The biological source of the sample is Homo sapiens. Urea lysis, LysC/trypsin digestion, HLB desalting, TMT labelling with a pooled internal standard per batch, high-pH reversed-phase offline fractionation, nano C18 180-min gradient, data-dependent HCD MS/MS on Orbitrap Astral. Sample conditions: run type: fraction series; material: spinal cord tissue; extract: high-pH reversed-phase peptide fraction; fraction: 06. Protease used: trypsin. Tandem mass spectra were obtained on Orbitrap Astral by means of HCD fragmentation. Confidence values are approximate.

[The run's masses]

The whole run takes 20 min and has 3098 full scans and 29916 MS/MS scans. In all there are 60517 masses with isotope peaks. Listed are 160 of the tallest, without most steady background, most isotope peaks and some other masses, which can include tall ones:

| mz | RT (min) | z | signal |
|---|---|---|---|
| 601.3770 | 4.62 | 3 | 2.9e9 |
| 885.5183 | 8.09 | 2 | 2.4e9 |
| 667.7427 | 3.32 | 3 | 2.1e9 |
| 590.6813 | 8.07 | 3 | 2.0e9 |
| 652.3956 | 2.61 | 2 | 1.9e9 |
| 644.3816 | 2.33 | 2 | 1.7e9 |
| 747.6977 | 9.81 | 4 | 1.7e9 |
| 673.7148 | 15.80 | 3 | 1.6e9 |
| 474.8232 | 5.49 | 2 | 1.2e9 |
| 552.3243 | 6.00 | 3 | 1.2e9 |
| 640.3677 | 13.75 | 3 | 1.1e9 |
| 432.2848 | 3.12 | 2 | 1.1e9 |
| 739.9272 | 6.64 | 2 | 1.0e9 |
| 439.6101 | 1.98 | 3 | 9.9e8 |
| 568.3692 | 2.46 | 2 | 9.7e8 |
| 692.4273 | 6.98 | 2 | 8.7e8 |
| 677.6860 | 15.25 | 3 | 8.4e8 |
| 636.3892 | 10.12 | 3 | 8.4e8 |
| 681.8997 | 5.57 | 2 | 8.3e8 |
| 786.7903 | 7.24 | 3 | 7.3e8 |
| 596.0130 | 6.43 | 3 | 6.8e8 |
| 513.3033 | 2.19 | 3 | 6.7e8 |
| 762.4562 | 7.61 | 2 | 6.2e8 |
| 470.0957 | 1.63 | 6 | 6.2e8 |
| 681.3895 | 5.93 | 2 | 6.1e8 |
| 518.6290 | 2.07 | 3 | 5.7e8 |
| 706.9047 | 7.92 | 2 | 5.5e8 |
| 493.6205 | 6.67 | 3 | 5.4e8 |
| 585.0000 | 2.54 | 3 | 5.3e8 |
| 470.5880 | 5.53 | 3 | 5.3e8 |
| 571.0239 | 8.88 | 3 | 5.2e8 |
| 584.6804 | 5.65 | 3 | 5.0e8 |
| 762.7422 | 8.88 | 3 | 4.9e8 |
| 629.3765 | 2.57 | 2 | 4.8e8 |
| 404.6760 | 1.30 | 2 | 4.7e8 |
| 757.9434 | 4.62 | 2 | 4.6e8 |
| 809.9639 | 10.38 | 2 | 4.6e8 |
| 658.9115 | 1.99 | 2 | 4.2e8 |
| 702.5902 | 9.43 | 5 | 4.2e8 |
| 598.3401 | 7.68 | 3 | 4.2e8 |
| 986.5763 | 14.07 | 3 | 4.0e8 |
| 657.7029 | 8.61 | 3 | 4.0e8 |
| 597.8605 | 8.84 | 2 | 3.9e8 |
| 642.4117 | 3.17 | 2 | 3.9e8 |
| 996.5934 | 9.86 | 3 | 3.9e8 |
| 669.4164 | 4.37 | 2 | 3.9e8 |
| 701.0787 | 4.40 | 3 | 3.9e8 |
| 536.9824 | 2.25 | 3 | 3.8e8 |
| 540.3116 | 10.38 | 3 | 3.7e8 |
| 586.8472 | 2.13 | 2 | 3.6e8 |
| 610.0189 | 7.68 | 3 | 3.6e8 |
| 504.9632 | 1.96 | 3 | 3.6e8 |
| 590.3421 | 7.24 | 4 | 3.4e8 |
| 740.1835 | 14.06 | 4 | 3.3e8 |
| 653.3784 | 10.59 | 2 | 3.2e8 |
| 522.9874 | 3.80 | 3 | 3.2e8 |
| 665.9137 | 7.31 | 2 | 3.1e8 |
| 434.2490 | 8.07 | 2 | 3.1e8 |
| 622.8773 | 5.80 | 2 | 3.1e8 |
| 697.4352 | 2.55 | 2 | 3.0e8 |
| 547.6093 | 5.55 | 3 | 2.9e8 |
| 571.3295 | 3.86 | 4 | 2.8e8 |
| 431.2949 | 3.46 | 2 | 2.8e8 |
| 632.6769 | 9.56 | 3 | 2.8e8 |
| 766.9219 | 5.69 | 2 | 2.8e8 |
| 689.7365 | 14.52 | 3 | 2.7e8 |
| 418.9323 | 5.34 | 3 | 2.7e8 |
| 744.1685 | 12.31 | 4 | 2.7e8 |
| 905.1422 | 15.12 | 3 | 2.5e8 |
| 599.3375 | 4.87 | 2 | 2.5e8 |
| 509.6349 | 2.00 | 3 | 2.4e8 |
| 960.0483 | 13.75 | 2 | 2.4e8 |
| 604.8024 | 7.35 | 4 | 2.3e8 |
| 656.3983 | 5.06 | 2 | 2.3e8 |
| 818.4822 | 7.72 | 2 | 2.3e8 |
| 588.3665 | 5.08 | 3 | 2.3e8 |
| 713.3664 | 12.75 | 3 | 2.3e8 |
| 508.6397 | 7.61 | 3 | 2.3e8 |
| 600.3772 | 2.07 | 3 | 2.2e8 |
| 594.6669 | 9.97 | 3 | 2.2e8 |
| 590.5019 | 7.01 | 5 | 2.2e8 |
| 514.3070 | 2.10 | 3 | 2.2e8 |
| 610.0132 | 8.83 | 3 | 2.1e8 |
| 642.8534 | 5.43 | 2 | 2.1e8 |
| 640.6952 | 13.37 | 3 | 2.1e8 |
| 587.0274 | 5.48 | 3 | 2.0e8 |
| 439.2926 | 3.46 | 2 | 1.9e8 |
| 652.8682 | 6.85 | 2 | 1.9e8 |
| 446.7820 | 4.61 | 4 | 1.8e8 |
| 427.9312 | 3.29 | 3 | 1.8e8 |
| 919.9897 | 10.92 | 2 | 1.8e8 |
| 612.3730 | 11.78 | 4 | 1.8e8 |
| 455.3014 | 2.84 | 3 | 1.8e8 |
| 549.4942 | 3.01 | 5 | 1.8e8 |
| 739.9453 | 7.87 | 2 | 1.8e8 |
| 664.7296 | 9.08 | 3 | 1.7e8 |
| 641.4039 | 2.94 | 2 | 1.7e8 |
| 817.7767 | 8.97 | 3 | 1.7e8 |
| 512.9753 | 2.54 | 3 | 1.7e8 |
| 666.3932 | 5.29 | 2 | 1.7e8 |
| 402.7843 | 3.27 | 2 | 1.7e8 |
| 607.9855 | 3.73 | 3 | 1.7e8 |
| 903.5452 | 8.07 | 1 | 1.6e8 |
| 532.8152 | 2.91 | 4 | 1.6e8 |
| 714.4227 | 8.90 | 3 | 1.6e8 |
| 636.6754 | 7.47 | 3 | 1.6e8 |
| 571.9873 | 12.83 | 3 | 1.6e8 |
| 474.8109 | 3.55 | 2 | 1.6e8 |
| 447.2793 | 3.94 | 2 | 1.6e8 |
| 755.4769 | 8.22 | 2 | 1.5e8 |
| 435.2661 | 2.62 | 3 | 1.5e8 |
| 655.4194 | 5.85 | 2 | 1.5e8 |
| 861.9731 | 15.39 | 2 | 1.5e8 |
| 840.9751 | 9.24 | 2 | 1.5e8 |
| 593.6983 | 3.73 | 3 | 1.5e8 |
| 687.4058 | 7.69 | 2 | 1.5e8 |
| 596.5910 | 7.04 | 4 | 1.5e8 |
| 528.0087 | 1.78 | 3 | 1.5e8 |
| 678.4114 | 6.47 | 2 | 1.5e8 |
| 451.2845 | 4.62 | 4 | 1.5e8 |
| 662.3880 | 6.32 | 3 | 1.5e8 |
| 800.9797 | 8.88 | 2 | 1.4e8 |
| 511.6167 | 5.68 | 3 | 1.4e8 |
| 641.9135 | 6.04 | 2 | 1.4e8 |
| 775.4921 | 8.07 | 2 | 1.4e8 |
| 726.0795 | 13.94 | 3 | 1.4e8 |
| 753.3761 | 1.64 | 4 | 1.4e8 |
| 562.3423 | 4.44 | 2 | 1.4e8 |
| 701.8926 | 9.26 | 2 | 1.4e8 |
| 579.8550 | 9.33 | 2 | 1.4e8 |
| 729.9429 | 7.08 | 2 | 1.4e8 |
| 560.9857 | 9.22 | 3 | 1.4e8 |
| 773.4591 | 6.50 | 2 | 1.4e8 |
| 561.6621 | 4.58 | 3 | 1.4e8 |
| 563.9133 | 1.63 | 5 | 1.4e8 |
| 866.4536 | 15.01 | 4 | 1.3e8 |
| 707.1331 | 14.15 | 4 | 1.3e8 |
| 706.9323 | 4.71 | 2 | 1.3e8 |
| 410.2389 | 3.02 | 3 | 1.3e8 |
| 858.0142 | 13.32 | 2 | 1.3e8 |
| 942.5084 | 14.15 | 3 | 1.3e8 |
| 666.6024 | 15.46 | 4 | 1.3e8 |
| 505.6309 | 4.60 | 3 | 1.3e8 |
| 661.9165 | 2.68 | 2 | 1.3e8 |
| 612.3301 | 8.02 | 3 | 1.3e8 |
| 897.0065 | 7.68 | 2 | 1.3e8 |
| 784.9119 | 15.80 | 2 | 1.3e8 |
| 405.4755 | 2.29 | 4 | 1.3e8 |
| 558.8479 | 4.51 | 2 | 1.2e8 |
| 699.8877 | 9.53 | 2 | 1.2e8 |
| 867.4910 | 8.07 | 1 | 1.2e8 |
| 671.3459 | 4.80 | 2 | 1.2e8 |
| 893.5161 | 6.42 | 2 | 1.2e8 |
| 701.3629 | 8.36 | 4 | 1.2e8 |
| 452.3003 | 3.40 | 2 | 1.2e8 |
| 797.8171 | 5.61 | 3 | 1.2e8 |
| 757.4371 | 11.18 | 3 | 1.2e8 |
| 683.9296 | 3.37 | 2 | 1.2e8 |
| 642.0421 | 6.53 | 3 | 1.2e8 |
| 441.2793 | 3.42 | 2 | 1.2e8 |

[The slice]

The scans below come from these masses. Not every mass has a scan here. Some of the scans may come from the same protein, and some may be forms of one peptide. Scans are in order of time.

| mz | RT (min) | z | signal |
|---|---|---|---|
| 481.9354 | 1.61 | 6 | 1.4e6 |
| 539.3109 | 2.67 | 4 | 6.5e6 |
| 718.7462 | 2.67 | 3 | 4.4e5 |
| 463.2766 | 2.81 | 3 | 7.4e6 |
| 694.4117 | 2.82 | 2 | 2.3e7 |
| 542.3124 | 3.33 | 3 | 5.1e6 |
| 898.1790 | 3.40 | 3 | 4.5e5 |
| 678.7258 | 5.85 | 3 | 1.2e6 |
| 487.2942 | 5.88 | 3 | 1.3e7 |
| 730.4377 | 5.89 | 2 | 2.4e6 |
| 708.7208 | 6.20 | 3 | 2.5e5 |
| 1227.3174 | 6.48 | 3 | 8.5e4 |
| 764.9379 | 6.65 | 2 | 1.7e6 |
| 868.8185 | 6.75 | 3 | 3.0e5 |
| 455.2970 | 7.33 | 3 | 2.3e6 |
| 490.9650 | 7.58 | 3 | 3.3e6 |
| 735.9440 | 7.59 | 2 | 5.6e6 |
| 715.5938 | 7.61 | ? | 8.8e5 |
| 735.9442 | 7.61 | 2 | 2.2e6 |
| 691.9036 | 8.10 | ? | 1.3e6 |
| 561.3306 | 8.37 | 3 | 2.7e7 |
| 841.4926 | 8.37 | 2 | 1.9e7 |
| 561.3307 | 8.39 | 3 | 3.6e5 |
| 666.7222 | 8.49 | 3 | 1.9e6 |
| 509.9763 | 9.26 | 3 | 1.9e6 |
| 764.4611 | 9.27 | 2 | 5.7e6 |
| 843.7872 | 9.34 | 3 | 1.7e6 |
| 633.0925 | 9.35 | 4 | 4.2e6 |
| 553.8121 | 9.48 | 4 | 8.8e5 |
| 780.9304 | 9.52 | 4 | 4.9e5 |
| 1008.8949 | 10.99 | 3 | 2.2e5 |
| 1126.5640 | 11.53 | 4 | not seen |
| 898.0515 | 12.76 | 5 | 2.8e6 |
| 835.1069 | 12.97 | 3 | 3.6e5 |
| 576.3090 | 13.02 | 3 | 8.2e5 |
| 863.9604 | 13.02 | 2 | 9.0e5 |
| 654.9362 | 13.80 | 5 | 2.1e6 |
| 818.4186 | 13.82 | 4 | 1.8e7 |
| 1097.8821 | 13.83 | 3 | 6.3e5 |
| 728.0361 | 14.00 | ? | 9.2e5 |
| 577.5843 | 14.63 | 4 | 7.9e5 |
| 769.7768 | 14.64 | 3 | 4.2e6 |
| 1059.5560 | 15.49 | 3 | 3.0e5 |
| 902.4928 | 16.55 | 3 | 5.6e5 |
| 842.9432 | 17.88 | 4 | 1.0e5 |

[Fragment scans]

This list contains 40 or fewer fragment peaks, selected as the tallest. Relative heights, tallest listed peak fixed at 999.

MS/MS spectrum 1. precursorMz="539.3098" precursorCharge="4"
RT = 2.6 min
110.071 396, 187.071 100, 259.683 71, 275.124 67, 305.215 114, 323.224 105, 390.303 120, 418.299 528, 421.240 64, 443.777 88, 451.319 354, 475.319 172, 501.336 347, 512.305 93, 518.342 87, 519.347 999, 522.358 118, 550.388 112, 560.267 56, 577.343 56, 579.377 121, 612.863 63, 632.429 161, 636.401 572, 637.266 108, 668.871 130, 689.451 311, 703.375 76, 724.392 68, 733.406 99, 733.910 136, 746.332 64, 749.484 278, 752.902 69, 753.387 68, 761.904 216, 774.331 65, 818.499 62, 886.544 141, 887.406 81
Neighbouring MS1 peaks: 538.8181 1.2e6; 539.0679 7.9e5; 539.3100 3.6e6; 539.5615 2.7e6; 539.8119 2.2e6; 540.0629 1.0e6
First choice: (+304.21)-LTIGEGQQHHLGGAK(+304.21) (0.99)
Ions assigned: y1 at 451.319, y2 at 522.358, y3 at 579.377, y4 at 636.401, y5 at 749.484, y6 at 886.544, y6^2+ at 443.777, y7^2+ at 512.305, y10^2+ at 668.871, y12^2+ at 761.904, b1 at 418.299, b2 at 519.347, b3 at 632.429, b4 at 689.451, b5 at 818.499, b10^2+ at 703.375, y11-18^2+ at 724.392, y12-18^2+ at 752.902, y12-17^2+ at 753.387, b2-18 at 501.336, a1 at 390.303, internal GE at 187.071, internal HH at 275.124, immonium H at 110.071, tag ion at 305.215

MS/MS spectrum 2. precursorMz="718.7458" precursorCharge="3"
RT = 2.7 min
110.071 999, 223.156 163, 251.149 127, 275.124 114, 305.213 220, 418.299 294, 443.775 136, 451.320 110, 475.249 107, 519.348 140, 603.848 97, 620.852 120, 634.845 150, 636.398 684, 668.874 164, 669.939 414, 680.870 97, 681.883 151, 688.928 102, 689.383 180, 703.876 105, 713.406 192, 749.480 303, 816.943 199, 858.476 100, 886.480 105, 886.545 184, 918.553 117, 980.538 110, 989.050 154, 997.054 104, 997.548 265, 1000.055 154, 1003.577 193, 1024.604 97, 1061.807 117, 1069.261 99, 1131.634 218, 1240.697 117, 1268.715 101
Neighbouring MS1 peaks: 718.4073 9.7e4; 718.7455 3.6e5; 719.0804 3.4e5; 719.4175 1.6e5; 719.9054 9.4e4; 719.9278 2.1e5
Same neutral mass as scan 1, in a different charge state and at about the same time. Recurring here: that scan's b1, b2, y1, y4, y5, y6, y6^2+ and y10^2+.
First choice: (+304.21)-LTIGEGQQHHLGGAK(+304.21) (0.99)
Ions assigned: y1 at 451.320, y4 at 636.398, y5 at 749.480, y6 at 886.545, y6^2+ at 443.775, y10^2+ at 668.874, b1 at 418.299, b2 at 519.348, b7 at 1003.577, b8 at 1131.634, b9^2+ at 634.845, b13^2+ at 816.943, internal HL-28 at 223.156, internal HL at 251.149, internal HH at 275.124, immonium H at 110.071, tag ion at 305.213

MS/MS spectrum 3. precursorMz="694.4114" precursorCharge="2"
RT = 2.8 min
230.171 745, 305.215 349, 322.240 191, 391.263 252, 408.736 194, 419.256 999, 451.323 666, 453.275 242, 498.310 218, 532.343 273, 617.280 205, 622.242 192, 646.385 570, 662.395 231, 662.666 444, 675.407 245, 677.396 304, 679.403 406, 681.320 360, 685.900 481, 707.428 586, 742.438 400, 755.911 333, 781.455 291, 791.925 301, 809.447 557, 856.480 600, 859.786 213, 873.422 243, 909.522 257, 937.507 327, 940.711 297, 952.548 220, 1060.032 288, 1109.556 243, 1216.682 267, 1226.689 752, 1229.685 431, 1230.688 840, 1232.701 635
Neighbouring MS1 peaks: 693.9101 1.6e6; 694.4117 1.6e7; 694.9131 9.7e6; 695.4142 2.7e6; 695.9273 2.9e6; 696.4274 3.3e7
First choice: (+304.21)-NGAVYGAK(+304.21) (0.65); (+304.21)-NLGNYAK(+304.21) (0.25)
Ions assigned (best match): y1 at 451.323, y4 at 742.438, b1 at 419.256, b4 at 646.385, b5 at 809.447, b7 at 937.507, y7-17 at 952.548, a1 at 391.263, a5 at 781.455, precursor-17^2+ at 685.900, tag ion at 305.215

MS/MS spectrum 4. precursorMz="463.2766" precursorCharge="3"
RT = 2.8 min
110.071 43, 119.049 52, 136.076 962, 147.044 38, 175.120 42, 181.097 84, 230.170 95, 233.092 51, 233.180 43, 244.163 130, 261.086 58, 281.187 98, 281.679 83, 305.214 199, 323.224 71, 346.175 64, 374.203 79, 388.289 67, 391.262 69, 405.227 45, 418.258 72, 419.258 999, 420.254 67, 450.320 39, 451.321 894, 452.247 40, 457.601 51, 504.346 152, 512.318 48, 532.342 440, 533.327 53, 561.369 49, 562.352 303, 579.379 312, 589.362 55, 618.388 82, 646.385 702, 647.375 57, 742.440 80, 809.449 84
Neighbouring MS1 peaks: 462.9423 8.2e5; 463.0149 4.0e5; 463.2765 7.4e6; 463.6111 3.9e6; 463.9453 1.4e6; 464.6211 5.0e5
First choice: (+304.21)-NGAVYGAK(+304.21) (0.95)
Ions assigned: y1 at 451.321, y3 at 579.379, y4 at 742.440, b1 at 419.258, b4 at 646.385, b5 at 809.449, y2-18 at 504.346, y3-18 at 561.369, y3-17 at 562.352, y3-17^2+ at 281.679, a1 at 391.262, a4 at 618.388, precursor-17^3+ at 457.601, immonium Y at 136.076, tag ion at 305.214

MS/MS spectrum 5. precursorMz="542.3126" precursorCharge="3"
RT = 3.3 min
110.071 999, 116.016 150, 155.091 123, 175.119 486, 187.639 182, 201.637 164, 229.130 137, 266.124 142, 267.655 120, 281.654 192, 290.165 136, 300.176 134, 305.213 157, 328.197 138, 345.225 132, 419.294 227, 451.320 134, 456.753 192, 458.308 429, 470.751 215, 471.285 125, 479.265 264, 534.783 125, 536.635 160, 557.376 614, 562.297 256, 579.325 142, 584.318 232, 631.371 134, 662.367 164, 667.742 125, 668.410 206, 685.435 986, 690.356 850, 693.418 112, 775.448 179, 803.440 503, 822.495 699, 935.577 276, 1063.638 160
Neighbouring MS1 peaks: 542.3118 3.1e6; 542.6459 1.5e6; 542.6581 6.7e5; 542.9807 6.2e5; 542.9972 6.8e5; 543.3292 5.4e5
First choice: (+304.21)-PC(+57.02)QLHQVIVAR (0.99)
Ions assigned: y1 at 175.119, y3 at 345.225, y4 at 458.308, y5 at 557.376, y6 at 685.435, y7 at 822.495, y8 at 935.577, y9 at 1063.638, b2 at 562.297, b3 at 690.356, b4 at 803.440, b5^2+ at 470.751, b6^2+ at 534.783, b7^2+ at 584.318, y2-17 at 229.130, y3-17 at 328.197, y6-17 at 668.410, a3 at 662.367, a4 at 775.448, precursor-17^3+ at 536.635, internal HQ at 266.124, immonium H at 110.071, tag ion at 305.213

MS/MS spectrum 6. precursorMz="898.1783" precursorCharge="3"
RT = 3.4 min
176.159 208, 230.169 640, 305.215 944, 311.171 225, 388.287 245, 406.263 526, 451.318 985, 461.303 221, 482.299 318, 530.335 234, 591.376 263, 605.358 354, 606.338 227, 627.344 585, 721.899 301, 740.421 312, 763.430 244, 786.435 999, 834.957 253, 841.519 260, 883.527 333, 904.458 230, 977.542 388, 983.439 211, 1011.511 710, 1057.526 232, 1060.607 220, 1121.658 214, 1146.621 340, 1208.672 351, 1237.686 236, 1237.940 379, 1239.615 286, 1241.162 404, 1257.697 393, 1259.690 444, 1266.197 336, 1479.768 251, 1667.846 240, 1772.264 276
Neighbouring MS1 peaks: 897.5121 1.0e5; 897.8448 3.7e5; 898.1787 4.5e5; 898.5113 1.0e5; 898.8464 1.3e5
First choice: (+304.21)-TQAYQDQK(+304.21)PGTSGLRK(+304.21) at M+2 (0.35); (+304.21)-TQAYQDQ(+0.98)K(+304.21)PGTSGLRK(+304.21) at M+1 (0.20)
Ions assigned (best match): y1 at 451.318, b1 at 406.263, b3 at 605.358, b6 at 1011.511, b8^2+ at 786.435, b9^2+ at 834.957, tag ion at 305.215

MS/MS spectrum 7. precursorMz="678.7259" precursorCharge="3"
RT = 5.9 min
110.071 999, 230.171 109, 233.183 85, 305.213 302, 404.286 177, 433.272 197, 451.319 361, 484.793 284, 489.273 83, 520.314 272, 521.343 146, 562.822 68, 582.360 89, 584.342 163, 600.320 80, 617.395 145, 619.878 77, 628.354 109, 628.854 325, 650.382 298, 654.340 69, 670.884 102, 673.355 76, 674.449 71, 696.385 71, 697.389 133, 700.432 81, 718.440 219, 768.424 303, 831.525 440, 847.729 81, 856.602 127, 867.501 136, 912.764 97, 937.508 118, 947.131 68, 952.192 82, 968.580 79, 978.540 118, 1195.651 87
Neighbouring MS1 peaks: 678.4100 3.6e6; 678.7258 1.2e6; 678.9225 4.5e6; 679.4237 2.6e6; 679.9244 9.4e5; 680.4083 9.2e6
First choice: (+304.21)-QIATLHAQVADMK(+304.21) (0.99)
Ions assigned: y1 at 451.319, y2 at 582.360, y3 at 697.389, y4 at 768.424, b1 at 433.272, b3 at 617.395, b4 at 718.440, b5 at 831.525, b6 at 968.580, b6^2+ at 484.793, b7^2+ at 520.314, b8^2+ at 584.342, y6-18^2+ at 489.273, b4-18 at 700.432, immonium H at 110.071, tag ion at 305.213

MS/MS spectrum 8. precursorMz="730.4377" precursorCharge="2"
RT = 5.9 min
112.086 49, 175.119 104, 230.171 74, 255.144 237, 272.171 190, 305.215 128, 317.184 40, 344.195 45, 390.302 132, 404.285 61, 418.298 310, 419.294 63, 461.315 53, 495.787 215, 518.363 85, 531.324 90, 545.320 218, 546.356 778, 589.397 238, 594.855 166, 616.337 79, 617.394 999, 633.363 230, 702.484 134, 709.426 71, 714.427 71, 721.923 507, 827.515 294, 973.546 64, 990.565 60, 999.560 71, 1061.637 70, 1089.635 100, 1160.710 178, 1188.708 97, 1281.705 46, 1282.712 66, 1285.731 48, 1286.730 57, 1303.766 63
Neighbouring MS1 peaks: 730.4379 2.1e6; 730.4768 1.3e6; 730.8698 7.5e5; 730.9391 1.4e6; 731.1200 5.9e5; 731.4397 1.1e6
First choice: (+304.21)-RGDLPFVVPR (0.99)
Ions assigned: y1 at 175.119, y2 at 272.171, y6 at 714.427, y7 at 827.515, y9 at 999.560, b1 at 461.315, b3 at 633.363, b6 at 990.565, b6^2+ at 495.787, b7 at 1089.635, b7^2+ at 545.320, b8 at 1188.708, b8^2+ at 594.855, y2-17 at 255.144, b3-17 at 616.337, b6-17 at 973.546, a7 at 1061.637, a8 at 1160.710, precursor-17^2+ at 721.923, internal PFV at 344.195, immonium R-17 at 112.086, tag ion at 305.215

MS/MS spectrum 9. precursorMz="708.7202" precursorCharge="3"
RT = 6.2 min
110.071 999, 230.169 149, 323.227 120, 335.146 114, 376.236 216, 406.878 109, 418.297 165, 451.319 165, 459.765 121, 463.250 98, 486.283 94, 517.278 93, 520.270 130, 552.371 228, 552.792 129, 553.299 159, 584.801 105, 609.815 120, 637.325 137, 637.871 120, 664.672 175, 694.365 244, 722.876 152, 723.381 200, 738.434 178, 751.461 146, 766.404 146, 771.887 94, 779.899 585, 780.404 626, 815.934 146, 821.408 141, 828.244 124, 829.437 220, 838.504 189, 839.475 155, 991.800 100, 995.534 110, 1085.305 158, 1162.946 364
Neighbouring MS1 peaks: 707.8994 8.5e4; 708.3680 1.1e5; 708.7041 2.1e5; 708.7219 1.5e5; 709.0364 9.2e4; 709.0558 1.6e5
First choice: (+304.21)-ILYGSSNM(+15.99)VTGETK(+304.21) (0.99)
Ions assigned: y1 at 451.319, y2 at 552.371, y4 at 738.434, y5 at 839.475, b1 at 418.297, b4 at 751.461, b5 at 838.504

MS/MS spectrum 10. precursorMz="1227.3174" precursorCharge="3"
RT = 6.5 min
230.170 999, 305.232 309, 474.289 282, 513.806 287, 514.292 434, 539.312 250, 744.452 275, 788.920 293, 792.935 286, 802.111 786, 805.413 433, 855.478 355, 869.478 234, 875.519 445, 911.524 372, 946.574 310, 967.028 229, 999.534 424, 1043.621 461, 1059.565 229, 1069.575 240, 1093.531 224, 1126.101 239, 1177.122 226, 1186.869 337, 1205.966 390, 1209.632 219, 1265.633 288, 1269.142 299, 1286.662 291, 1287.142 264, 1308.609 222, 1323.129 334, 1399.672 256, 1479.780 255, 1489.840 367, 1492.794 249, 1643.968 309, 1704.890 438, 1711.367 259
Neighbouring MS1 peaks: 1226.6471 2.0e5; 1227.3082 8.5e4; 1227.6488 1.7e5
First choice: none found

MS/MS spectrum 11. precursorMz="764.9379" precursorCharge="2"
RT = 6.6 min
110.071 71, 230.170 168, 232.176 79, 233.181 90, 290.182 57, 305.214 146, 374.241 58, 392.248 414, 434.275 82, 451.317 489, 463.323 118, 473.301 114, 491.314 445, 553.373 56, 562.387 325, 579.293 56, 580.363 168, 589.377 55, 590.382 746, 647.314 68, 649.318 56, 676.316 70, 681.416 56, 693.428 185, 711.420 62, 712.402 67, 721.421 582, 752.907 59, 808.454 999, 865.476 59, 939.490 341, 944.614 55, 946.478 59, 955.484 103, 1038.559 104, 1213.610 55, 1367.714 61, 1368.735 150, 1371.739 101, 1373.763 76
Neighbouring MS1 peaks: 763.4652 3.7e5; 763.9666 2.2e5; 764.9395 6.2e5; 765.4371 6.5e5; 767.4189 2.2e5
First choice: (+304.21)-SVVMPMEK(+304.21) (0.99)
Ions assigned: y1 at 451.317, y2 at 580.363, y4 at 808.454, y5 at 939.490, y6 at 1038.559, b1 at 392.248, b2 at 491.314, b3 at 590.382, b4 at 721.421, b2-18 at 473.301, a2 at 463.323, a3 at 562.387, a4 at 693.428, tag ion at 305.214

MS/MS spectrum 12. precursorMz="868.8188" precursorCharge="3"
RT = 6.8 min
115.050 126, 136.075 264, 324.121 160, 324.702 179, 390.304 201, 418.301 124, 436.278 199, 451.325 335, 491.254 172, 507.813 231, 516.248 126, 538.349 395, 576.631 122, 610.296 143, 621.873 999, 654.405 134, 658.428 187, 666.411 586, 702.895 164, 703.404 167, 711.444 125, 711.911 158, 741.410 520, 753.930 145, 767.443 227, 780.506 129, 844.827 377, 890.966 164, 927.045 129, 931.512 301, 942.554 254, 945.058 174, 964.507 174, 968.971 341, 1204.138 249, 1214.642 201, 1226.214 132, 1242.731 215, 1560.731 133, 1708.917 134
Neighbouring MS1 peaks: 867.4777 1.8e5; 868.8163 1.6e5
First choice: (+304.21)-K(+304.21)YNVEYQEYLQSK(+304.21) (0.99)
Ions assigned: y1 at 451.325, y2 at 538.349, y3 at 666.411, y5 at 942.554, b3^2+ at 507.813, b5 at 1242.731, b5^2+ at 621.873, b6^2+ at 703.404, b7^2+ at 767.443, y3-18^2+ at 324.702, immonium Y at 136.075

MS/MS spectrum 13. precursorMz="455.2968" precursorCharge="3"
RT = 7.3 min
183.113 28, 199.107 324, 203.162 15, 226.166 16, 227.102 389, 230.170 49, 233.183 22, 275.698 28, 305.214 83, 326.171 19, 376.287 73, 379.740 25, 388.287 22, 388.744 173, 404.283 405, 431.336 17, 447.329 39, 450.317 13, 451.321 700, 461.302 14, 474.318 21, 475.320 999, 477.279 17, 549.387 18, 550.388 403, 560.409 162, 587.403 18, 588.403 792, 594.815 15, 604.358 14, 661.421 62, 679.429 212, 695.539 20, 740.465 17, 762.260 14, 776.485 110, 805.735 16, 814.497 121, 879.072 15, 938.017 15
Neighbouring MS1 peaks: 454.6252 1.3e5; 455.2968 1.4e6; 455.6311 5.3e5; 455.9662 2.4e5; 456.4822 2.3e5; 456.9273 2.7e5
First choice: (+304.21)-VAIPEVK(+304.21) (0.90)
Ions assigned: y1 at 451.321, y1^2+ at 226.166, y2 at 550.388, y2^2+ at 275.698, y3 at 679.429, y4 at 776.485, y4^2+ at 388.744, b1 at 404.283, b2 at 475.320, b3 at 588.403, b5 at 814.497, y3-18 at 661.421, y4-18^2+ at 379.740, a1 at 376.287, a2 at 447.329, a3 at 560.409, internal PE-28 at 199.107, internal PE at 227.102, internal PEV at 326.171, tag ion at 305.214

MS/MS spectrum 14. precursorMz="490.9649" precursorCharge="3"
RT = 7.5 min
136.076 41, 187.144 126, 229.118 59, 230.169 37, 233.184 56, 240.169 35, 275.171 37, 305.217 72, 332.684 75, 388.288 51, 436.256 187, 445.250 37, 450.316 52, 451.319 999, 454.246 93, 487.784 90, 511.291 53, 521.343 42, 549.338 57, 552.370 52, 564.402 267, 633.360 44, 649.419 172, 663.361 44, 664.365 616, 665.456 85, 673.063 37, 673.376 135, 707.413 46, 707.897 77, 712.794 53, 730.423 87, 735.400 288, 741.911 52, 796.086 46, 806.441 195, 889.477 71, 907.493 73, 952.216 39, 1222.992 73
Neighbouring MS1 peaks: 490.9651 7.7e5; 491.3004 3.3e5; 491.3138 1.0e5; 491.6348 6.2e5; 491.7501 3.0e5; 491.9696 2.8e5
First choice: (+304.21)-MIDAATLK(+304.21) (0.98)
Ions assigned: y1 at 451.319, y2 at 564.402, y3 at 665.456, b1 at 436.256, b2 at 549.338, b3 at 664.365, b4 at 735.400, b5 at 806.441, b6 at 907.493, b6-18 at 889.477, a2 at 521.343, internal ID at 229.118, tag ion at 305.217

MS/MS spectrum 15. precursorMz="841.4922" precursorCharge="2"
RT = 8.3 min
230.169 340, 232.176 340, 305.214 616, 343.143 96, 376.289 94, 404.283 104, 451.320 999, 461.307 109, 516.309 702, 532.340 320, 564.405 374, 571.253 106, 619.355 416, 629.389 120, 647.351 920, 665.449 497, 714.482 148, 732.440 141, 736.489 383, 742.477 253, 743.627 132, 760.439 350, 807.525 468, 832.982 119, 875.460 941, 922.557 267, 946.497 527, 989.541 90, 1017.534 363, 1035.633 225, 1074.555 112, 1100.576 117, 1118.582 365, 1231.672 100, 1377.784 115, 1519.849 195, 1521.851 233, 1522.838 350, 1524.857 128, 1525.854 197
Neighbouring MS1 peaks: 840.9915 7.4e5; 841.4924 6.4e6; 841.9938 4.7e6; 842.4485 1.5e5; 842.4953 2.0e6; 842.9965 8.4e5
Against scan 14, this peptide measures about 211.10 Da heavier. Shared peaks include scan 14's y1, y2 and y3. Shifted by that mass: that scan's b1 to 647.351 (b3 here), b2 to 760.439 (b4 here), b3 to 875.460 (b5 here), b4 to 946.497 (b6 here), b5 to 1017.534 (b7 here).
First choice: (+304.21)-PNMIDAATLK(+304.21) (0.99)
Ions assigned: y1 at 451.320, y2 at 564.405, y3 at 665.449, y4 at 736.489, y5 at 807.525, y6 at 922.557, y7 at 1035.633, b2 at 516.309, b3 at 647.351, b4 at 760.439, b5 at 875.460, b6 at 946.497, b7 at 1017.534, b8 at 1118.582, b9 at 1231.672, b8-18 at 1100.576, a3 at 619.355, a4 at 732.440, a7 at 989.541, precursor-17^2+ at 832.982, tag ion at 305.214

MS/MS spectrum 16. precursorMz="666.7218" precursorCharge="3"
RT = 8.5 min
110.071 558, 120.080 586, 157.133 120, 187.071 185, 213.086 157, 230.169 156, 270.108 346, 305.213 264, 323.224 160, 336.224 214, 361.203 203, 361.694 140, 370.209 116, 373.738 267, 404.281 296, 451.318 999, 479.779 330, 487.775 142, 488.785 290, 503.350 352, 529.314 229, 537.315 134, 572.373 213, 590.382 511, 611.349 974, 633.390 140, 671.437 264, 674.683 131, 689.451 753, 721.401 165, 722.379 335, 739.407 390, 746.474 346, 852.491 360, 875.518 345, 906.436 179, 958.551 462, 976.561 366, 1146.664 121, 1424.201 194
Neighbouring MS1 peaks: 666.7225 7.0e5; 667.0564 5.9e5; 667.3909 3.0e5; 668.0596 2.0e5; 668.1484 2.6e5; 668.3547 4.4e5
First choice: (+304.21)-VVSVGETVALQC(+57.02)K(+304.21) (0.99)
Ions assigned: y1 at 451.318, y2 at 611.349, y3 at 739.407, y3^2+ at 370.209, y4 at 852.491, b1 at 404.281, b2 at 503.350, b3 at 590.382, b4 at 689.451, b5 at 746.474, b6 at 875.518, b7 at 976.561, b9 at 1146.664, y3-18 at 721.401, y3-17 at 722.379, y3-17^2+ at 361.694, b3-18 at 572.373, b4-18 at 671.437, b7-18 at 958.551, internal GE at 187.071, tag ion at 305.213

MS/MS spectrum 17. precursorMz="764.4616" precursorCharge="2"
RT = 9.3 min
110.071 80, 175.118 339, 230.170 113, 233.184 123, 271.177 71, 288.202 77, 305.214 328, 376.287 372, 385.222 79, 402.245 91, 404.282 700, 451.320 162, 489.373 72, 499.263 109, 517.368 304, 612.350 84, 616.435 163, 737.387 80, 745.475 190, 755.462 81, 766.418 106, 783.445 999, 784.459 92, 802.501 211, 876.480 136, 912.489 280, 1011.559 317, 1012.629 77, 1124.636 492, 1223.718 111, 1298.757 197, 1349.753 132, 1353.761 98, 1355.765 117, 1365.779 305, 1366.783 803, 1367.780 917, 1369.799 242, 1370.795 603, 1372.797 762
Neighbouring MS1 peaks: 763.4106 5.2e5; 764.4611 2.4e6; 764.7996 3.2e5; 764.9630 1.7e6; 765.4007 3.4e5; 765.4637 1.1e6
First choice: (+304.21)-VLVEGPLNNLR (0.99)
Ions assigned: y1 at 175.118, y2 at 288.202, y3 at 402.245, y7 at 783.445, y8 at 912.489, y9 at 1011.559, y10 at 1124.636, b1 at 404.282, b2 at 517.368, b3 at 616.435, b4 at 745.475, b5 at 802.501, b7 at 1012.629, y2-17 at 271.177, y3-17 at 385.222, y4-17 at 499.263, y5-17 at 612.350, y7-17 at 766.418, a1 at 376.287, a2 at 489.373, precursor-18^2+ at 755.462, tag ion at 305.214

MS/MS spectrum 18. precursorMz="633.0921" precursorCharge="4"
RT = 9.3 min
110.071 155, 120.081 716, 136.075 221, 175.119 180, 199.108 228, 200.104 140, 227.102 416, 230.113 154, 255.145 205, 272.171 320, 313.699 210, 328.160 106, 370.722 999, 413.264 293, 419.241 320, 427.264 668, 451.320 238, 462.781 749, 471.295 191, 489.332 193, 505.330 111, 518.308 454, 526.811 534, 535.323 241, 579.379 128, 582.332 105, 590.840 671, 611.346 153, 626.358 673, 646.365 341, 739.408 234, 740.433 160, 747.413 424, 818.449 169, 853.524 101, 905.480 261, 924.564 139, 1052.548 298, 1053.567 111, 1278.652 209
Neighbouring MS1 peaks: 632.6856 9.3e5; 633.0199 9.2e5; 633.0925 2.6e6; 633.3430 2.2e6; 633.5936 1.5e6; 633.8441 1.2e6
First choice: (+304.21)-ALHNLAQQAPEFSATQVFPR (0.99)
Ions assigned: y1 at 175.119, y2 at 272.171, y3 at 419.241, y4 at 518.308, y5 at 646.365, y6 at 747.413, y7 at 818.449, y8 at 905.480, y9 at 1052.548, y11 at 1278.652, b2 at 489.332, b3^2+ at 313.699, b4 at 740.433, b4^2+ at 370.722, b5 at 853.524, b5^2+ at 427.264, b6 at 924.564, b6^2+ at 462.781, b7^2+ at 526.811, b8^2+ at 590.840, b9^2+ at 626.358, b11^2+ at 739.408, y2-17 at 255.145, b8-17^2+ at 582.332, internal PE-28 at 199.108, internal AQ at 200.104, internal PE at 227.102, internal TQ at 230.113, internal AQQ at 328.160, immonium H at 110.071, immonium F at 120.081

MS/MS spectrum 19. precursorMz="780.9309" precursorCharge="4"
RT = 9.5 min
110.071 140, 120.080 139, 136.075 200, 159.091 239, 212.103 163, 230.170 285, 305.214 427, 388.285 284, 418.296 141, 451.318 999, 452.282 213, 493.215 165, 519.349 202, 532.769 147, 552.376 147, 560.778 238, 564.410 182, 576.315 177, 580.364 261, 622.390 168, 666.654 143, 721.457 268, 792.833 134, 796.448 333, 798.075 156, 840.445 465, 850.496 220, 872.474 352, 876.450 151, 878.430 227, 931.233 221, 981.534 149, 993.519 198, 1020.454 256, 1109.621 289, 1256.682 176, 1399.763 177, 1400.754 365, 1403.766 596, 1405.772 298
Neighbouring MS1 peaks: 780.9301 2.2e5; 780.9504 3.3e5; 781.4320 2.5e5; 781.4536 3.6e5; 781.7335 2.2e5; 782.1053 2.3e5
First choice: (+304.21)-LTYNPDESSK(+304.21)PNMIDAATLK(+304.21) (0.90)
Ions assigned: y1 at 451.318, y2 at 564.410, b1 at 418.296, b2 at 519.349, b4 at 796.448, b10^2+ at 872.474, immonium Y at 136.075, tag ion at 305.214

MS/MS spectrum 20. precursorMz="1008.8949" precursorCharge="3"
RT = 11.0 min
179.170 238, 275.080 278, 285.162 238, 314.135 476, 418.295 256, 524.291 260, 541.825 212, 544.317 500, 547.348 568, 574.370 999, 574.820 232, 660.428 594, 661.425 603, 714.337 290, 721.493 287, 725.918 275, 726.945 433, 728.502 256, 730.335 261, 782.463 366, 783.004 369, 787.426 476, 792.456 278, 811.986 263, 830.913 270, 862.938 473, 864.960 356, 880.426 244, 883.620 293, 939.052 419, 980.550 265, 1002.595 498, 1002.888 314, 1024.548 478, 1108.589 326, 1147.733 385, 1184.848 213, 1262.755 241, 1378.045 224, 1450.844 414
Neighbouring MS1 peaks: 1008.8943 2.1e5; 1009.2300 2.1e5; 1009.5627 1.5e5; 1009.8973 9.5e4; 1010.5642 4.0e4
First choice: (+304.21)-LEIC(+57.02)NLTPDTLTSDTYK(+304.21)K(+304.21) (0.90)
Ions assigned: y2 at 883.620, y4 at 1147.733, y4^2+ at 574.370, y5 at 1262.755, y7 at 1450.844, y7^2+ at 725.918, y8^2+ at 782.463, b1 at 418.295, b2 at 547.348, b3 at 660.428, y12-18^2+ at 980.550, precursor-18^3+ at 1002.888, internal TPD at 314.135

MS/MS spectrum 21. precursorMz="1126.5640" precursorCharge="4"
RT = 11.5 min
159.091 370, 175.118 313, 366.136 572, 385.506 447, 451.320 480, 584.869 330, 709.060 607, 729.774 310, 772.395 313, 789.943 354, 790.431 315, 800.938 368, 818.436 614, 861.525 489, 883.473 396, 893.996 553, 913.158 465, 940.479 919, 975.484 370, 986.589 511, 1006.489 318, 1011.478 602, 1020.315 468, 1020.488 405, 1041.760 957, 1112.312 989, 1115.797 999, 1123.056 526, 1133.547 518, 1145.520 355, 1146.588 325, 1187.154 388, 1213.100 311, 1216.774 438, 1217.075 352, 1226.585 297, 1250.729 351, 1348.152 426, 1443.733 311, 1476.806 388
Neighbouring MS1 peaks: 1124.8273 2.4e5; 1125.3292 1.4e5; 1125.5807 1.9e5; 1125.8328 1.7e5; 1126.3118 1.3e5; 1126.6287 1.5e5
First choice: (+304.21)-K(+304.21)FC(+57.02)AGGSYVGEDC(+57.02)PQWM(+15.99)VPITISTSEDPNQAK(+304.21) at M+2 (0.40); (+304.21)-K(+304.21)FC(+57.02)AGGSYVGEDC(+57.02)PQWMVP(+15.99)ITISTSEDPNQAK(+304.21) at M+2 (0.05); (+304.21)-K(+304.21)FC(+57.02)AGGSYVGEDC(+57.02)P(+15.99)QWMVPITISTSEDPNQAK(+304.21) at M+2 (0.05)
Ions assigned (best match): y1 at 451.320, y5 at 861.525, b9^2+ at 789.943, b10^2+ at 818.436, b12^2+ at 940.479, b13^2+ at 1020.488, y14-18^2+ at 893.996, b13-18^2+ at 1011.478, b16-18^2+ at 1217.075, immonium W at 159.091

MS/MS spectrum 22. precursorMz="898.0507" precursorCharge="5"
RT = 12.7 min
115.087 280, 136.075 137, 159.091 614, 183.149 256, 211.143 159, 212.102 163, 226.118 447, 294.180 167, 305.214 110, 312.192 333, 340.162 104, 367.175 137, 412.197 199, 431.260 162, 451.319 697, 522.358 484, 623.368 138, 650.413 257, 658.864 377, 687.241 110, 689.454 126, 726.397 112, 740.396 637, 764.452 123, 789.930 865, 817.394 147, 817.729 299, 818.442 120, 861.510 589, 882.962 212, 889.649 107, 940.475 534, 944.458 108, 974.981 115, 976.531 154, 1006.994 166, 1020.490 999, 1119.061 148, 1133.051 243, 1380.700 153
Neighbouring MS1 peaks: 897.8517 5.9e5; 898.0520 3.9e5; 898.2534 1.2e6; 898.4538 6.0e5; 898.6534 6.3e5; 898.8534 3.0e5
First choice: (+304.21)-K(+304.21)FC(+57.02)AGGSYVGEDC(+57.02)PQWMVPITISTSEDPNQAK(+304.21) at M+1 (0.90)
Ions assigned: y1 at 451.319, y2 at 522.358, y3 at 650.413, y4 at 764.452, y5 at 861.510, y5^2+ at 431.260, y6 at 976.531, y10 at 1380.700, b7^2+ at 658.864, b8^2+ at 740.396, b9^2+ at 789.930, b10^2+ at 818.442, b11^2+ at 882.962, b12^2+ at 940.475, b13^2+ at 1020.490, b15^2+ at 1133.051, internal PI-28 at 183.149, internal PI at 211.143, internal PN at 212.102, internal PQ at 226.118, internal PIT-18 at 294.180, internal PIT at 312.192, internal PNQ at 340.162, internal PQW at 412.197, immonium Y at 136.075, immonium W at 159.091, tag ion at 305.214

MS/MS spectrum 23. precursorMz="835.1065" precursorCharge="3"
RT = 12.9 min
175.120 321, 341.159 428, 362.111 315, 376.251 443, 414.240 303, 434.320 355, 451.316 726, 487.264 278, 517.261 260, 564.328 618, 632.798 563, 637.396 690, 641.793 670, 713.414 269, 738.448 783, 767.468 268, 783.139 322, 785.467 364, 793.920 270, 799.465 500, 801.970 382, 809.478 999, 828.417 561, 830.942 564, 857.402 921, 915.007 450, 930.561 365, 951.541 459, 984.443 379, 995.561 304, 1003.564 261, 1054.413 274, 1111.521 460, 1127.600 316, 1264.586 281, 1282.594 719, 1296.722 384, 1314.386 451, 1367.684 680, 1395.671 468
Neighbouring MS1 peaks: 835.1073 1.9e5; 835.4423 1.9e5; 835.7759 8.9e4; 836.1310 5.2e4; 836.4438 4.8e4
First choice: (+304.21)-ASTPN(+0.98)GYDNGIIWATWK(+304.21) (0.90)
Ions assigned: y1 at 451.316, y2 at 637.396, y3 at 738.448, y4 at 809.478, y5 at 995.561, b1 at 376.251, b3 at 564.328, b8 at 1111.521, b10 at 1282.594, b11 at 1395.671, b10-18 at 1264.586

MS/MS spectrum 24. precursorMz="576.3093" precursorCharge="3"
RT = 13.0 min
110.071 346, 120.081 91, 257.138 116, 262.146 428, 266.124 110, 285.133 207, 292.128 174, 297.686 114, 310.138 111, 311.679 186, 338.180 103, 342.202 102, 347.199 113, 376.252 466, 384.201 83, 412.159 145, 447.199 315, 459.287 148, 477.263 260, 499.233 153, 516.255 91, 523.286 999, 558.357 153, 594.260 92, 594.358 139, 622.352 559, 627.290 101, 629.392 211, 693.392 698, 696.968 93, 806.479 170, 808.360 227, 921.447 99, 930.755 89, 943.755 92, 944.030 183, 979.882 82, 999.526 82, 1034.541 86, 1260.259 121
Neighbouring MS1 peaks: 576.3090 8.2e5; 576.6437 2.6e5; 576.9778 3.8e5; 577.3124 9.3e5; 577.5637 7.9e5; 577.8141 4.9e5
First choice: (+304.21)-AM(+15.99)VALIDVFHQY (0.99)
Ions assigned: y2 at 310.138, y3 at 447.199, y4 at 594.260, y6 at 808.360, y7 at 921.447, y8 at 1034.541, b1 at 376.252, b2 at 523.286, b3 at 622.352, b4 at 693.392, b5 at 806.479, y2-18 at 292.128, b2-64 at 459.287, b3-64 at 558.357, b4-64 at 629.392, a3 at 594.358, internal FH-28 at 257.138, internal HQ at 266.124, internal FH at 285.133, internal LID at 342.202, internal VFH at 384.201, internal DVFH at 499.233, immonium H at 110.071, immonium F at 120.081

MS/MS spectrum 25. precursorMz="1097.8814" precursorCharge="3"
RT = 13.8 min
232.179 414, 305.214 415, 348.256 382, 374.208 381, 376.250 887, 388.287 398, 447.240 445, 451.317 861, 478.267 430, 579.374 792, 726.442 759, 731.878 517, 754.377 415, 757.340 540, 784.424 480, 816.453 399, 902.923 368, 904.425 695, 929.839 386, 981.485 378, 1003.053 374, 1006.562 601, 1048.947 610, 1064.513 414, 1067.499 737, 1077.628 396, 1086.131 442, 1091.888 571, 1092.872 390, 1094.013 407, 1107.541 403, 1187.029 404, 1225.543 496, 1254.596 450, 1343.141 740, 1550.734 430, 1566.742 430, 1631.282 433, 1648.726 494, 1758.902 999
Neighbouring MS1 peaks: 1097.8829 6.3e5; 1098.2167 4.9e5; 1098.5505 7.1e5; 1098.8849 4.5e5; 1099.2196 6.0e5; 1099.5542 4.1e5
First choice: (+304.21)-ANQQFLVYC(+57.02)EIDGSGNGWTVFQK(+304.21) plus a sodium ion in place of a proton (+21.982 Da), site not determined (0.40)
Ions assigned: y1 at 451.317, y2 at 579.374, y3 at 726.442, y16^2+ at 1094.013, b1 at 376.250, b6 at 1006.562, a1 at 348.256, tag ion at 305.214

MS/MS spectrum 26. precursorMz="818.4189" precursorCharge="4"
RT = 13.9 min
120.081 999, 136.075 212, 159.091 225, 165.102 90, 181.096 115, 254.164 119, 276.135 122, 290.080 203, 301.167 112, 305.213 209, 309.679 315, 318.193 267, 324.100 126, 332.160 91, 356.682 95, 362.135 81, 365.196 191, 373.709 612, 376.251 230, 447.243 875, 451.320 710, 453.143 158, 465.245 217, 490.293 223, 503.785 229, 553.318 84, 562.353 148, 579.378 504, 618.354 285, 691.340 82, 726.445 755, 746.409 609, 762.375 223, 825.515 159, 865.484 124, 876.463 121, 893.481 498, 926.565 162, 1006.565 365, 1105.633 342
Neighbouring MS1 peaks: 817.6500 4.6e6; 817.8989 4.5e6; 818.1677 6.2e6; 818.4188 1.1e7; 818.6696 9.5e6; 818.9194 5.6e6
First choice: (+304.21)-ANQQFLVYC(+57.02)EIDGSGNGWTVFQK(+304.21) at M+1 (0.98)
Ions assigned: y1 at 451.320, y2 at 579.378, y3 at 726.445, y4 at 825.515, y5 at 926.565, b1 at 376.251, b2 at 490.293, b3 at 618.354, b4 at 746.409, b5 at 893.481, b6 at 1006.565, b7 at 1105.633, y2-17 at 562.353, a5 at 865.484, internal QF at 276.135, internal C(+57.02)E at 290.080, internal YC(+57.02) at 324.100, internal YC(+57.02)E at 453.143, immonium F at 120.081, immonium Y at 136.075, immonium W at 159.091, tag ion at 305.213

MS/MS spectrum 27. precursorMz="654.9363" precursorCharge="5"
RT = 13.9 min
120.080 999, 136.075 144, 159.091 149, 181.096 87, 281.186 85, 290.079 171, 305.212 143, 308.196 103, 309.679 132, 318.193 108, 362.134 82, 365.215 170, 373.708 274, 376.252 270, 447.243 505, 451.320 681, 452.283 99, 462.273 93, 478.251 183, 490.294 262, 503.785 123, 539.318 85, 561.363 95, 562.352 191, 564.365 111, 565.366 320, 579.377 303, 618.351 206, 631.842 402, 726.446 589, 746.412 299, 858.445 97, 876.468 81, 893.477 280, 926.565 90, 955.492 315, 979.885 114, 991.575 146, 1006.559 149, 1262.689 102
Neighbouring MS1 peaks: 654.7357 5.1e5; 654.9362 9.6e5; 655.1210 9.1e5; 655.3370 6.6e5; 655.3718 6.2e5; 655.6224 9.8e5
First choice: (+304.21)-ANQQFLVYC(+57.02)EIDGSGNGWTVFQK(+304.21) at M+1 (0.90)
Ions assigned: y1 at 451.320, y2 at 579.377, y3 at 726.446, y5 at 926.565, b1 at 376.252, b2 at 490.294, b3 at 618.351, b4 at 746.412, b5 at 893.477, b6 at 1006.559, y2-17 at 562.352, internal C(+57.02)E at 290.079, immonium F at 120.080, immonium Y at 136.075, immonium W at 159.091, tag ion at 305.212

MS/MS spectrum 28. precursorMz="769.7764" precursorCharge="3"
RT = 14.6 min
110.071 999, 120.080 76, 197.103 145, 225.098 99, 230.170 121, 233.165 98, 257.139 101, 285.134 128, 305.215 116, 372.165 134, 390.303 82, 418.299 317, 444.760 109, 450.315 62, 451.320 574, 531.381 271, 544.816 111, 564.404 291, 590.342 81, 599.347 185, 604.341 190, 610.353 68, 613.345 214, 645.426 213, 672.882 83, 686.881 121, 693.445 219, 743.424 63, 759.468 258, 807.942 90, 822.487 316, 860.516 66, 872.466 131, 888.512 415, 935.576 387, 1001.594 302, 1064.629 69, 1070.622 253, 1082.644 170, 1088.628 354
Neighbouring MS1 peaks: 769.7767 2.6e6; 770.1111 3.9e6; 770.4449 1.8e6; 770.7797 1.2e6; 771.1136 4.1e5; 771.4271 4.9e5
First choice: (+304.21)-LINNELSHFLEEIK(+304.21) (0.99)
Ions assigned: y1 at 451.320, y2 at 564.404, y3 at 693.445, y4 at 822.487, y5 at 935.576, y6 at 1082.644, y7^2+ at 610.353, b1 at 418.299, b2 at 531.381, b3 at 645.426, b4 at 759.468, b5 at 888.512, b6 at 1001.594, b7 at 1088.628, b8^2+ at 613.345, b9^2+ at 686.881, b10^2+ at 743.424, b11^2+ at 807.942, b12^2+ at 872.466, y6-18 at 1064.629, b7-18 at 1070.622, b8-18^2+ at 604.341, a1 at 390.303, a5 at 860.516, internal SH-28 at 197.103, internal SH at 225.098, internal HF-28 at 257.139, internal HF at 285.134, internal SHF at 372.165, immonium H at 110.071, immonium F at 120.080, tag ion at 305.215

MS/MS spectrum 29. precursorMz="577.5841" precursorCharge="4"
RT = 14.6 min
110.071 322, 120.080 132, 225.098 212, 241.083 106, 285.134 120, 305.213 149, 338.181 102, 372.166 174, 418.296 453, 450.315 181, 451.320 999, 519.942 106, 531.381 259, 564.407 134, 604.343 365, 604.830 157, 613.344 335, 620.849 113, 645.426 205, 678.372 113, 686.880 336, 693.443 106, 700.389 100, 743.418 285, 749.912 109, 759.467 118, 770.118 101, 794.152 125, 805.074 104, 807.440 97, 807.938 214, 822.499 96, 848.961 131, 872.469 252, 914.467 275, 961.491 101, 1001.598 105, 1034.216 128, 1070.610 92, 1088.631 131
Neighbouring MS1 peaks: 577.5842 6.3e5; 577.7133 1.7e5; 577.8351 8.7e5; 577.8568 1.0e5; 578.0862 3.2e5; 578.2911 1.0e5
The same neutral mass as scan 28, in a different charge state and at about the same time. Recurring here: that scan's b9^2+, b10^2+, b11^2+, b12^2+, y1, y2, y3 and y4.
First choice: (+304.21)-LINNELSHFLEEIK(+304.21) (0.99)
Ions assigned: y1 at 451.320, y2 at 564.407, y3 at 693.443, y4 at 822.499, b1 at 418.296, b2 at 531.381, b3 at 645.426, b4 at 759.467, b6 at 1001.598, b7 at 1088.631, b8^2+ at 613.344, b9^2+ at 686.880, b10^2+ at 743.418, b11^2+ at 807.938, b12^2+ at 872.469, b7-18 at 1070.610, b8-18^2+ at 604.343, b8-17^2+ at 604.830, b9-17^2+ at 678.372, internal SH at 225.098, internal HF at 285.134, internal LSH at 338.181, internal SHF at 372.166, immonium H at 110.071, immonium F at 120.080, tag ion at 305.213

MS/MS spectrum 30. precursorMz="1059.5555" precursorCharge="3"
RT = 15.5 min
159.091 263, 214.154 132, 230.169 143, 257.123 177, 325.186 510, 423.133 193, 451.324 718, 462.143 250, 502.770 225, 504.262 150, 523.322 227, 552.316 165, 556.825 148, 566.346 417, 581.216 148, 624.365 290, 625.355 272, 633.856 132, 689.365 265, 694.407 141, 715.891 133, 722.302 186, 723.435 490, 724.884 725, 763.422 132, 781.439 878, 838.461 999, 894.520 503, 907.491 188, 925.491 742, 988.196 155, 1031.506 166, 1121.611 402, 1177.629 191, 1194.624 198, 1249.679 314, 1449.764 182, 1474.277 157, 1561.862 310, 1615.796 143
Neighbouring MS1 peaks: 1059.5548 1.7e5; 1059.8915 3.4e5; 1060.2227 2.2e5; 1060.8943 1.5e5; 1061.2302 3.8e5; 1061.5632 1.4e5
First choice: (+304.21)-AFTVDSPVQQALWC(+57.02)DFIISQDK(+304.21) (0.99)
Ions assigned: y1 at 451.324, y2 at 566.346, y3 at 694.407, y4 at 781.439, y5 at 894.520, y10 at 1615.796, b2 at 523.322, b3 at 624.365, b4 at 723.435, b5 at 838.461, b6 at 925.491, b8 at 1121.611, b9 at 1249.679, b12 at 1561.862, y4-18 at 763.422, b6-18 at 907.491, internal QQ at 257.123, internal PVQ at 325.186, internal C(+57.02)DF at 423.133, internal WC(+57.02)D at 462.143, immonium W at 159.091

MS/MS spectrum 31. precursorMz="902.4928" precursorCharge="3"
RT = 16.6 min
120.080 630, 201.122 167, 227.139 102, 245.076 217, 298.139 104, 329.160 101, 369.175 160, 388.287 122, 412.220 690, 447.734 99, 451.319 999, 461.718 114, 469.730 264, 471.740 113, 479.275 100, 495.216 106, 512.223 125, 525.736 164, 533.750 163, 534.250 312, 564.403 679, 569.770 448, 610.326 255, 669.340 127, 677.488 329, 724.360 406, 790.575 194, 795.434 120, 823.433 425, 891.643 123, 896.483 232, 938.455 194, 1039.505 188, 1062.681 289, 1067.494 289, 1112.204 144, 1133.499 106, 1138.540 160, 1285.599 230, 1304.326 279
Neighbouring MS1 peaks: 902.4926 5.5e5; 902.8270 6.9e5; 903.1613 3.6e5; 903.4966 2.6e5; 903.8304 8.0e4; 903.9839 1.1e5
First choice: (+304.21)-SSMNVDEAFSSLARDILLK(+304.21) at M+1 (0.90)
Ions assigned: y1 at 451.319, y2 at 564.403, y3 at 677.488, y4 at 790.575, b2 at 479.275, b3 at 610.326, b4 at 724.360, b5 at 823.433, b6 at 938.455, b7 at 1067.494, b8 at 1138.540, b9 at 1285.599, a5 at 795.434, a7 at 1039.505, precursor-17^3+ at 896.483, internal SL at 201.122, internal DE at 245.076, immonium F at 120.080

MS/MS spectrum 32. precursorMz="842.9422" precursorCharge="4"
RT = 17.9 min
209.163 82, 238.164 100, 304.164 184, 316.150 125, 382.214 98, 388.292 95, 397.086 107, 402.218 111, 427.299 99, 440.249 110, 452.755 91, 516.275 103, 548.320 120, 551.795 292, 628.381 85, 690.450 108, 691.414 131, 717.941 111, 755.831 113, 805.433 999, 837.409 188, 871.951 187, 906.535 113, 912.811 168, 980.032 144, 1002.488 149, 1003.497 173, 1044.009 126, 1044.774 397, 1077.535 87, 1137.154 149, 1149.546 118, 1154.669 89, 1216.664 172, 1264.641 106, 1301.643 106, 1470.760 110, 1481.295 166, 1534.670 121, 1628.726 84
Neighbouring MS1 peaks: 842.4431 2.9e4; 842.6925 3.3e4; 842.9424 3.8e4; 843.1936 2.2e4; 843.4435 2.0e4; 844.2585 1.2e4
First choice: (+304.21)-GIQSDPQALGSFSGTLLQIFEDNLLNER at M+2 (0.60)
Ions assigned: y2 at 304.164, y8 at 1002.488, y9 at 1149.546, b5 at 805.433, y8 isotope at 1003.497

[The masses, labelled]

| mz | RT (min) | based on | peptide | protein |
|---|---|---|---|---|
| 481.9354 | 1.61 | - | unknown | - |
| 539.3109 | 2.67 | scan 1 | (+304.21)-LTIGEGQQHHLGGAK(+304.21) | FGG |
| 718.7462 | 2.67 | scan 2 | (+304.21)-LTIGEGQQHHLGGAK(+304.21) | FGG |
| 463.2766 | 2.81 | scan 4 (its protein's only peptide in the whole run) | (+304.21)-NGAVYGAK(+304.21) | PXMP4 (rests on one peptide) |
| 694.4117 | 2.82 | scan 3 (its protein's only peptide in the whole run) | (+304.21)-NGAVYGAK(+304.21) (uncertain) | PXMP4, if the peptide is right (rests on one peptide) |
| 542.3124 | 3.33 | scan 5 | (+304.21)-PC(+57.02)QLHQVIVAR | CAPN2 |
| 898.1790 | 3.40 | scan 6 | (+304.21)-TQAYQDQK(+304.21)PGTSGLRK(+304.21) at M+2 (only a guess) | PGM1, if the peptide is right |
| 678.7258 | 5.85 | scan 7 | (+304.21)-QIATLHAQVADMK(+304.21) | MYH9 |
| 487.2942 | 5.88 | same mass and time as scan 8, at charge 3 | (+304.21)-RGDLPFVVPR | MYH9 |
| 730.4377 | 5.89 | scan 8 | (+304.21)-RGDLPFVVPR | MYH9 |
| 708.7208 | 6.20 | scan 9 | (+304.21)-ILYGSSNM(+15.99)VTGETK(+304.21) | VAT1L |
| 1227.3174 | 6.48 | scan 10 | unknown | - |
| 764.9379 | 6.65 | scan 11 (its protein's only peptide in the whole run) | (+304.21)-SVVMPMEK(+304.21) | RABEP1 (rests on one peptide) |
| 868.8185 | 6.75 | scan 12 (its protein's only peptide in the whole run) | (+304.21)-K(+304.21)YNVEYQEYLQSK(+304.21) | STAMBPL1 (rests on one peptide) |
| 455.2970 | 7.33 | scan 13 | (+304.21)-VAIPEVK(+304.21) | WNK1 |
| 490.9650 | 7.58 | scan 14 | (+304.21)-MIDAATLK(+304.21) | FGG (or a close relative) |
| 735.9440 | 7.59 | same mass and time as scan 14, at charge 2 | (+304.21)-MIDAATLK(+304.21) | FGG (or a close relative) |
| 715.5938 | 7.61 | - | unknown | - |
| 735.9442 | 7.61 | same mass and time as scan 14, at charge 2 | (+304.21)-MIDAATLK(+304.21) | FGG (or a close relative) |
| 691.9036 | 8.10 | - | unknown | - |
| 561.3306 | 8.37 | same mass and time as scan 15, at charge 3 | (+304.21)-PNMIDAATLK(+304.21) | FGG |
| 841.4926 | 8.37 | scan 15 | (+304.21)-PNMIDAATLK(+304.21) | FGG |
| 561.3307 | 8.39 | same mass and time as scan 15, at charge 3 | (+304.21)-PNMIDAATLK(+304.21) | FGG |
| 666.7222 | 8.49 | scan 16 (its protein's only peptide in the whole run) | (+304.21)-VVSVGETVALQC(+57.02)K(+304.21) | LRIG1 (rests on one peptide) |
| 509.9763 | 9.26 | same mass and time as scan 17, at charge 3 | (+304.21)-VLVEGPLNNLR | UPF1 |
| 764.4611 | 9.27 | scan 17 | (+304.21)-VLVEGPLNNLR | UPF1 |
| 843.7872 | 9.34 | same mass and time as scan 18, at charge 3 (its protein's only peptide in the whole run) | (+304.21)-ALHNLAQQAPEFSATQVFPR | TBCD (rests on one peptide) |
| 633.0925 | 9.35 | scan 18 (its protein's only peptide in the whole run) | (+304.21)-ALHNLAQQAPEFSATQVFPR | TBCD (rests on one peptide) |
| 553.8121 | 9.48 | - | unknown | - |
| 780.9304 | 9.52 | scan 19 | (+304.21)-LTYNPDESSK(+304.21)PNMIDAATLK(+304.21) | FGG |
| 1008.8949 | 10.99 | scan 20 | (+304.21)-LEIC(+57.02)NLTPDTLTSDTYK(+304.21)K(+304.21) | CAPN2 |
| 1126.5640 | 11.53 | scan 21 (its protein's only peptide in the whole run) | (+304.21)-K(+304.21)FC(+57.02)AGGSYVGEDC(+57.02)PQWM(+15.99)VPITISTSEDPNQAK(+304.21) at M+2 (only a guess) | NPEPPS, if the peptide is right (rests on one peptide) |
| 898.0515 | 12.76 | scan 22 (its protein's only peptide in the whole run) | (+304.21)-K(+304.21)FC(+57.02)AGGSYVGEDC(+57.02)PQWMVPITISTSEDPNQAK(+304.21) at M+1 | NPEPPS (rests on one peptide) |
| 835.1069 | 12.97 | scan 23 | (+304.21)-ASTPN(+0.98)GYDNGIIWATWK(+304.21) | FGG |
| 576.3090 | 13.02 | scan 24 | (+304.21)-AM(+15.99)VALIDVFHQY | S100B |
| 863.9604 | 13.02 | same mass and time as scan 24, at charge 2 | (+304.21)-AM(+15.99)VALIDVFHQY | S100B |
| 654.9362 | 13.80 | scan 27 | (+304.21)-ANQQFLVYC(+57.02)EIDGSGNGWTVFQK(+304.21) at M+1 | FGG |
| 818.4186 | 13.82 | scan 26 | (+304.21)-ANQQFLVYC(+57.02)EIDGSGNGWTVFQK(+304.21) at M+1 | FGG |
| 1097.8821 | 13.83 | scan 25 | (+304.21)-ANQQFLVYC(+57.02)EIDGSGNGWTVFQK(+304.21) with a sodium ion in place of a proton (+21.982 Da) (unlocalised) (only a guess) | FGG, if the peptide is right |
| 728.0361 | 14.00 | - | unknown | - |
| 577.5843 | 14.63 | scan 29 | (+304.21)-LINNELSHFLEEIK(+304.21) | S100B |
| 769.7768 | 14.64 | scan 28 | (+304.21)-LINNELSHFLEEIK(+304.21) | S100B |
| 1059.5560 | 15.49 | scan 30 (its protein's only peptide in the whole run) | (+304.21)-AFTVDSPVQQALWC(+57.02)DFIISQDK(+304.21) | ANAPC1 (rests on one peptide) |
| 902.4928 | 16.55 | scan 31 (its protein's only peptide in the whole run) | (+304.21)-SSMNVDEAFSSLARDILLK(+304.21) at M+1 | RAB13 (rests on one peptide) |
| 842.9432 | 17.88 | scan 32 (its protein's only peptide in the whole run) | (+304.21)-GIQSDPQALGSFSGTLLQIFEDNLLNER at M+2 (uncertain) | TBCD, if the peptide is right (rests on one peptide) |

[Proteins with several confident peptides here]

- Scans 1, 2, 14, 15, 19, 23, 26 and 27: 6 peptides of Fibrinogen gamma chain (FGG, P02679). These scans cover residues 92-111, 200-222, 383-399 and 418-432 of its 453 residues. 1 of the peptides could also come from a close relative. Scan 25 may belong here too.
- Scans 5 and 20: 2 peptides of Calpain-2 catalytic subunit (CAPN2, P17655). These scans cover residues 338-355 and 639-649 of its 700 residues.
- Scans 7 and 8: 2 peptides of Myosin-9 (MYH9, P35579). These scans cover residues 1358-1370 and 1923-1932 of its 1960 residues.
- Scans 24, 28 and 29: 2 peptides of Protein S100-B (S100B, P04271). These scans cover residues 7-18 and 36-49 of its 92 residues.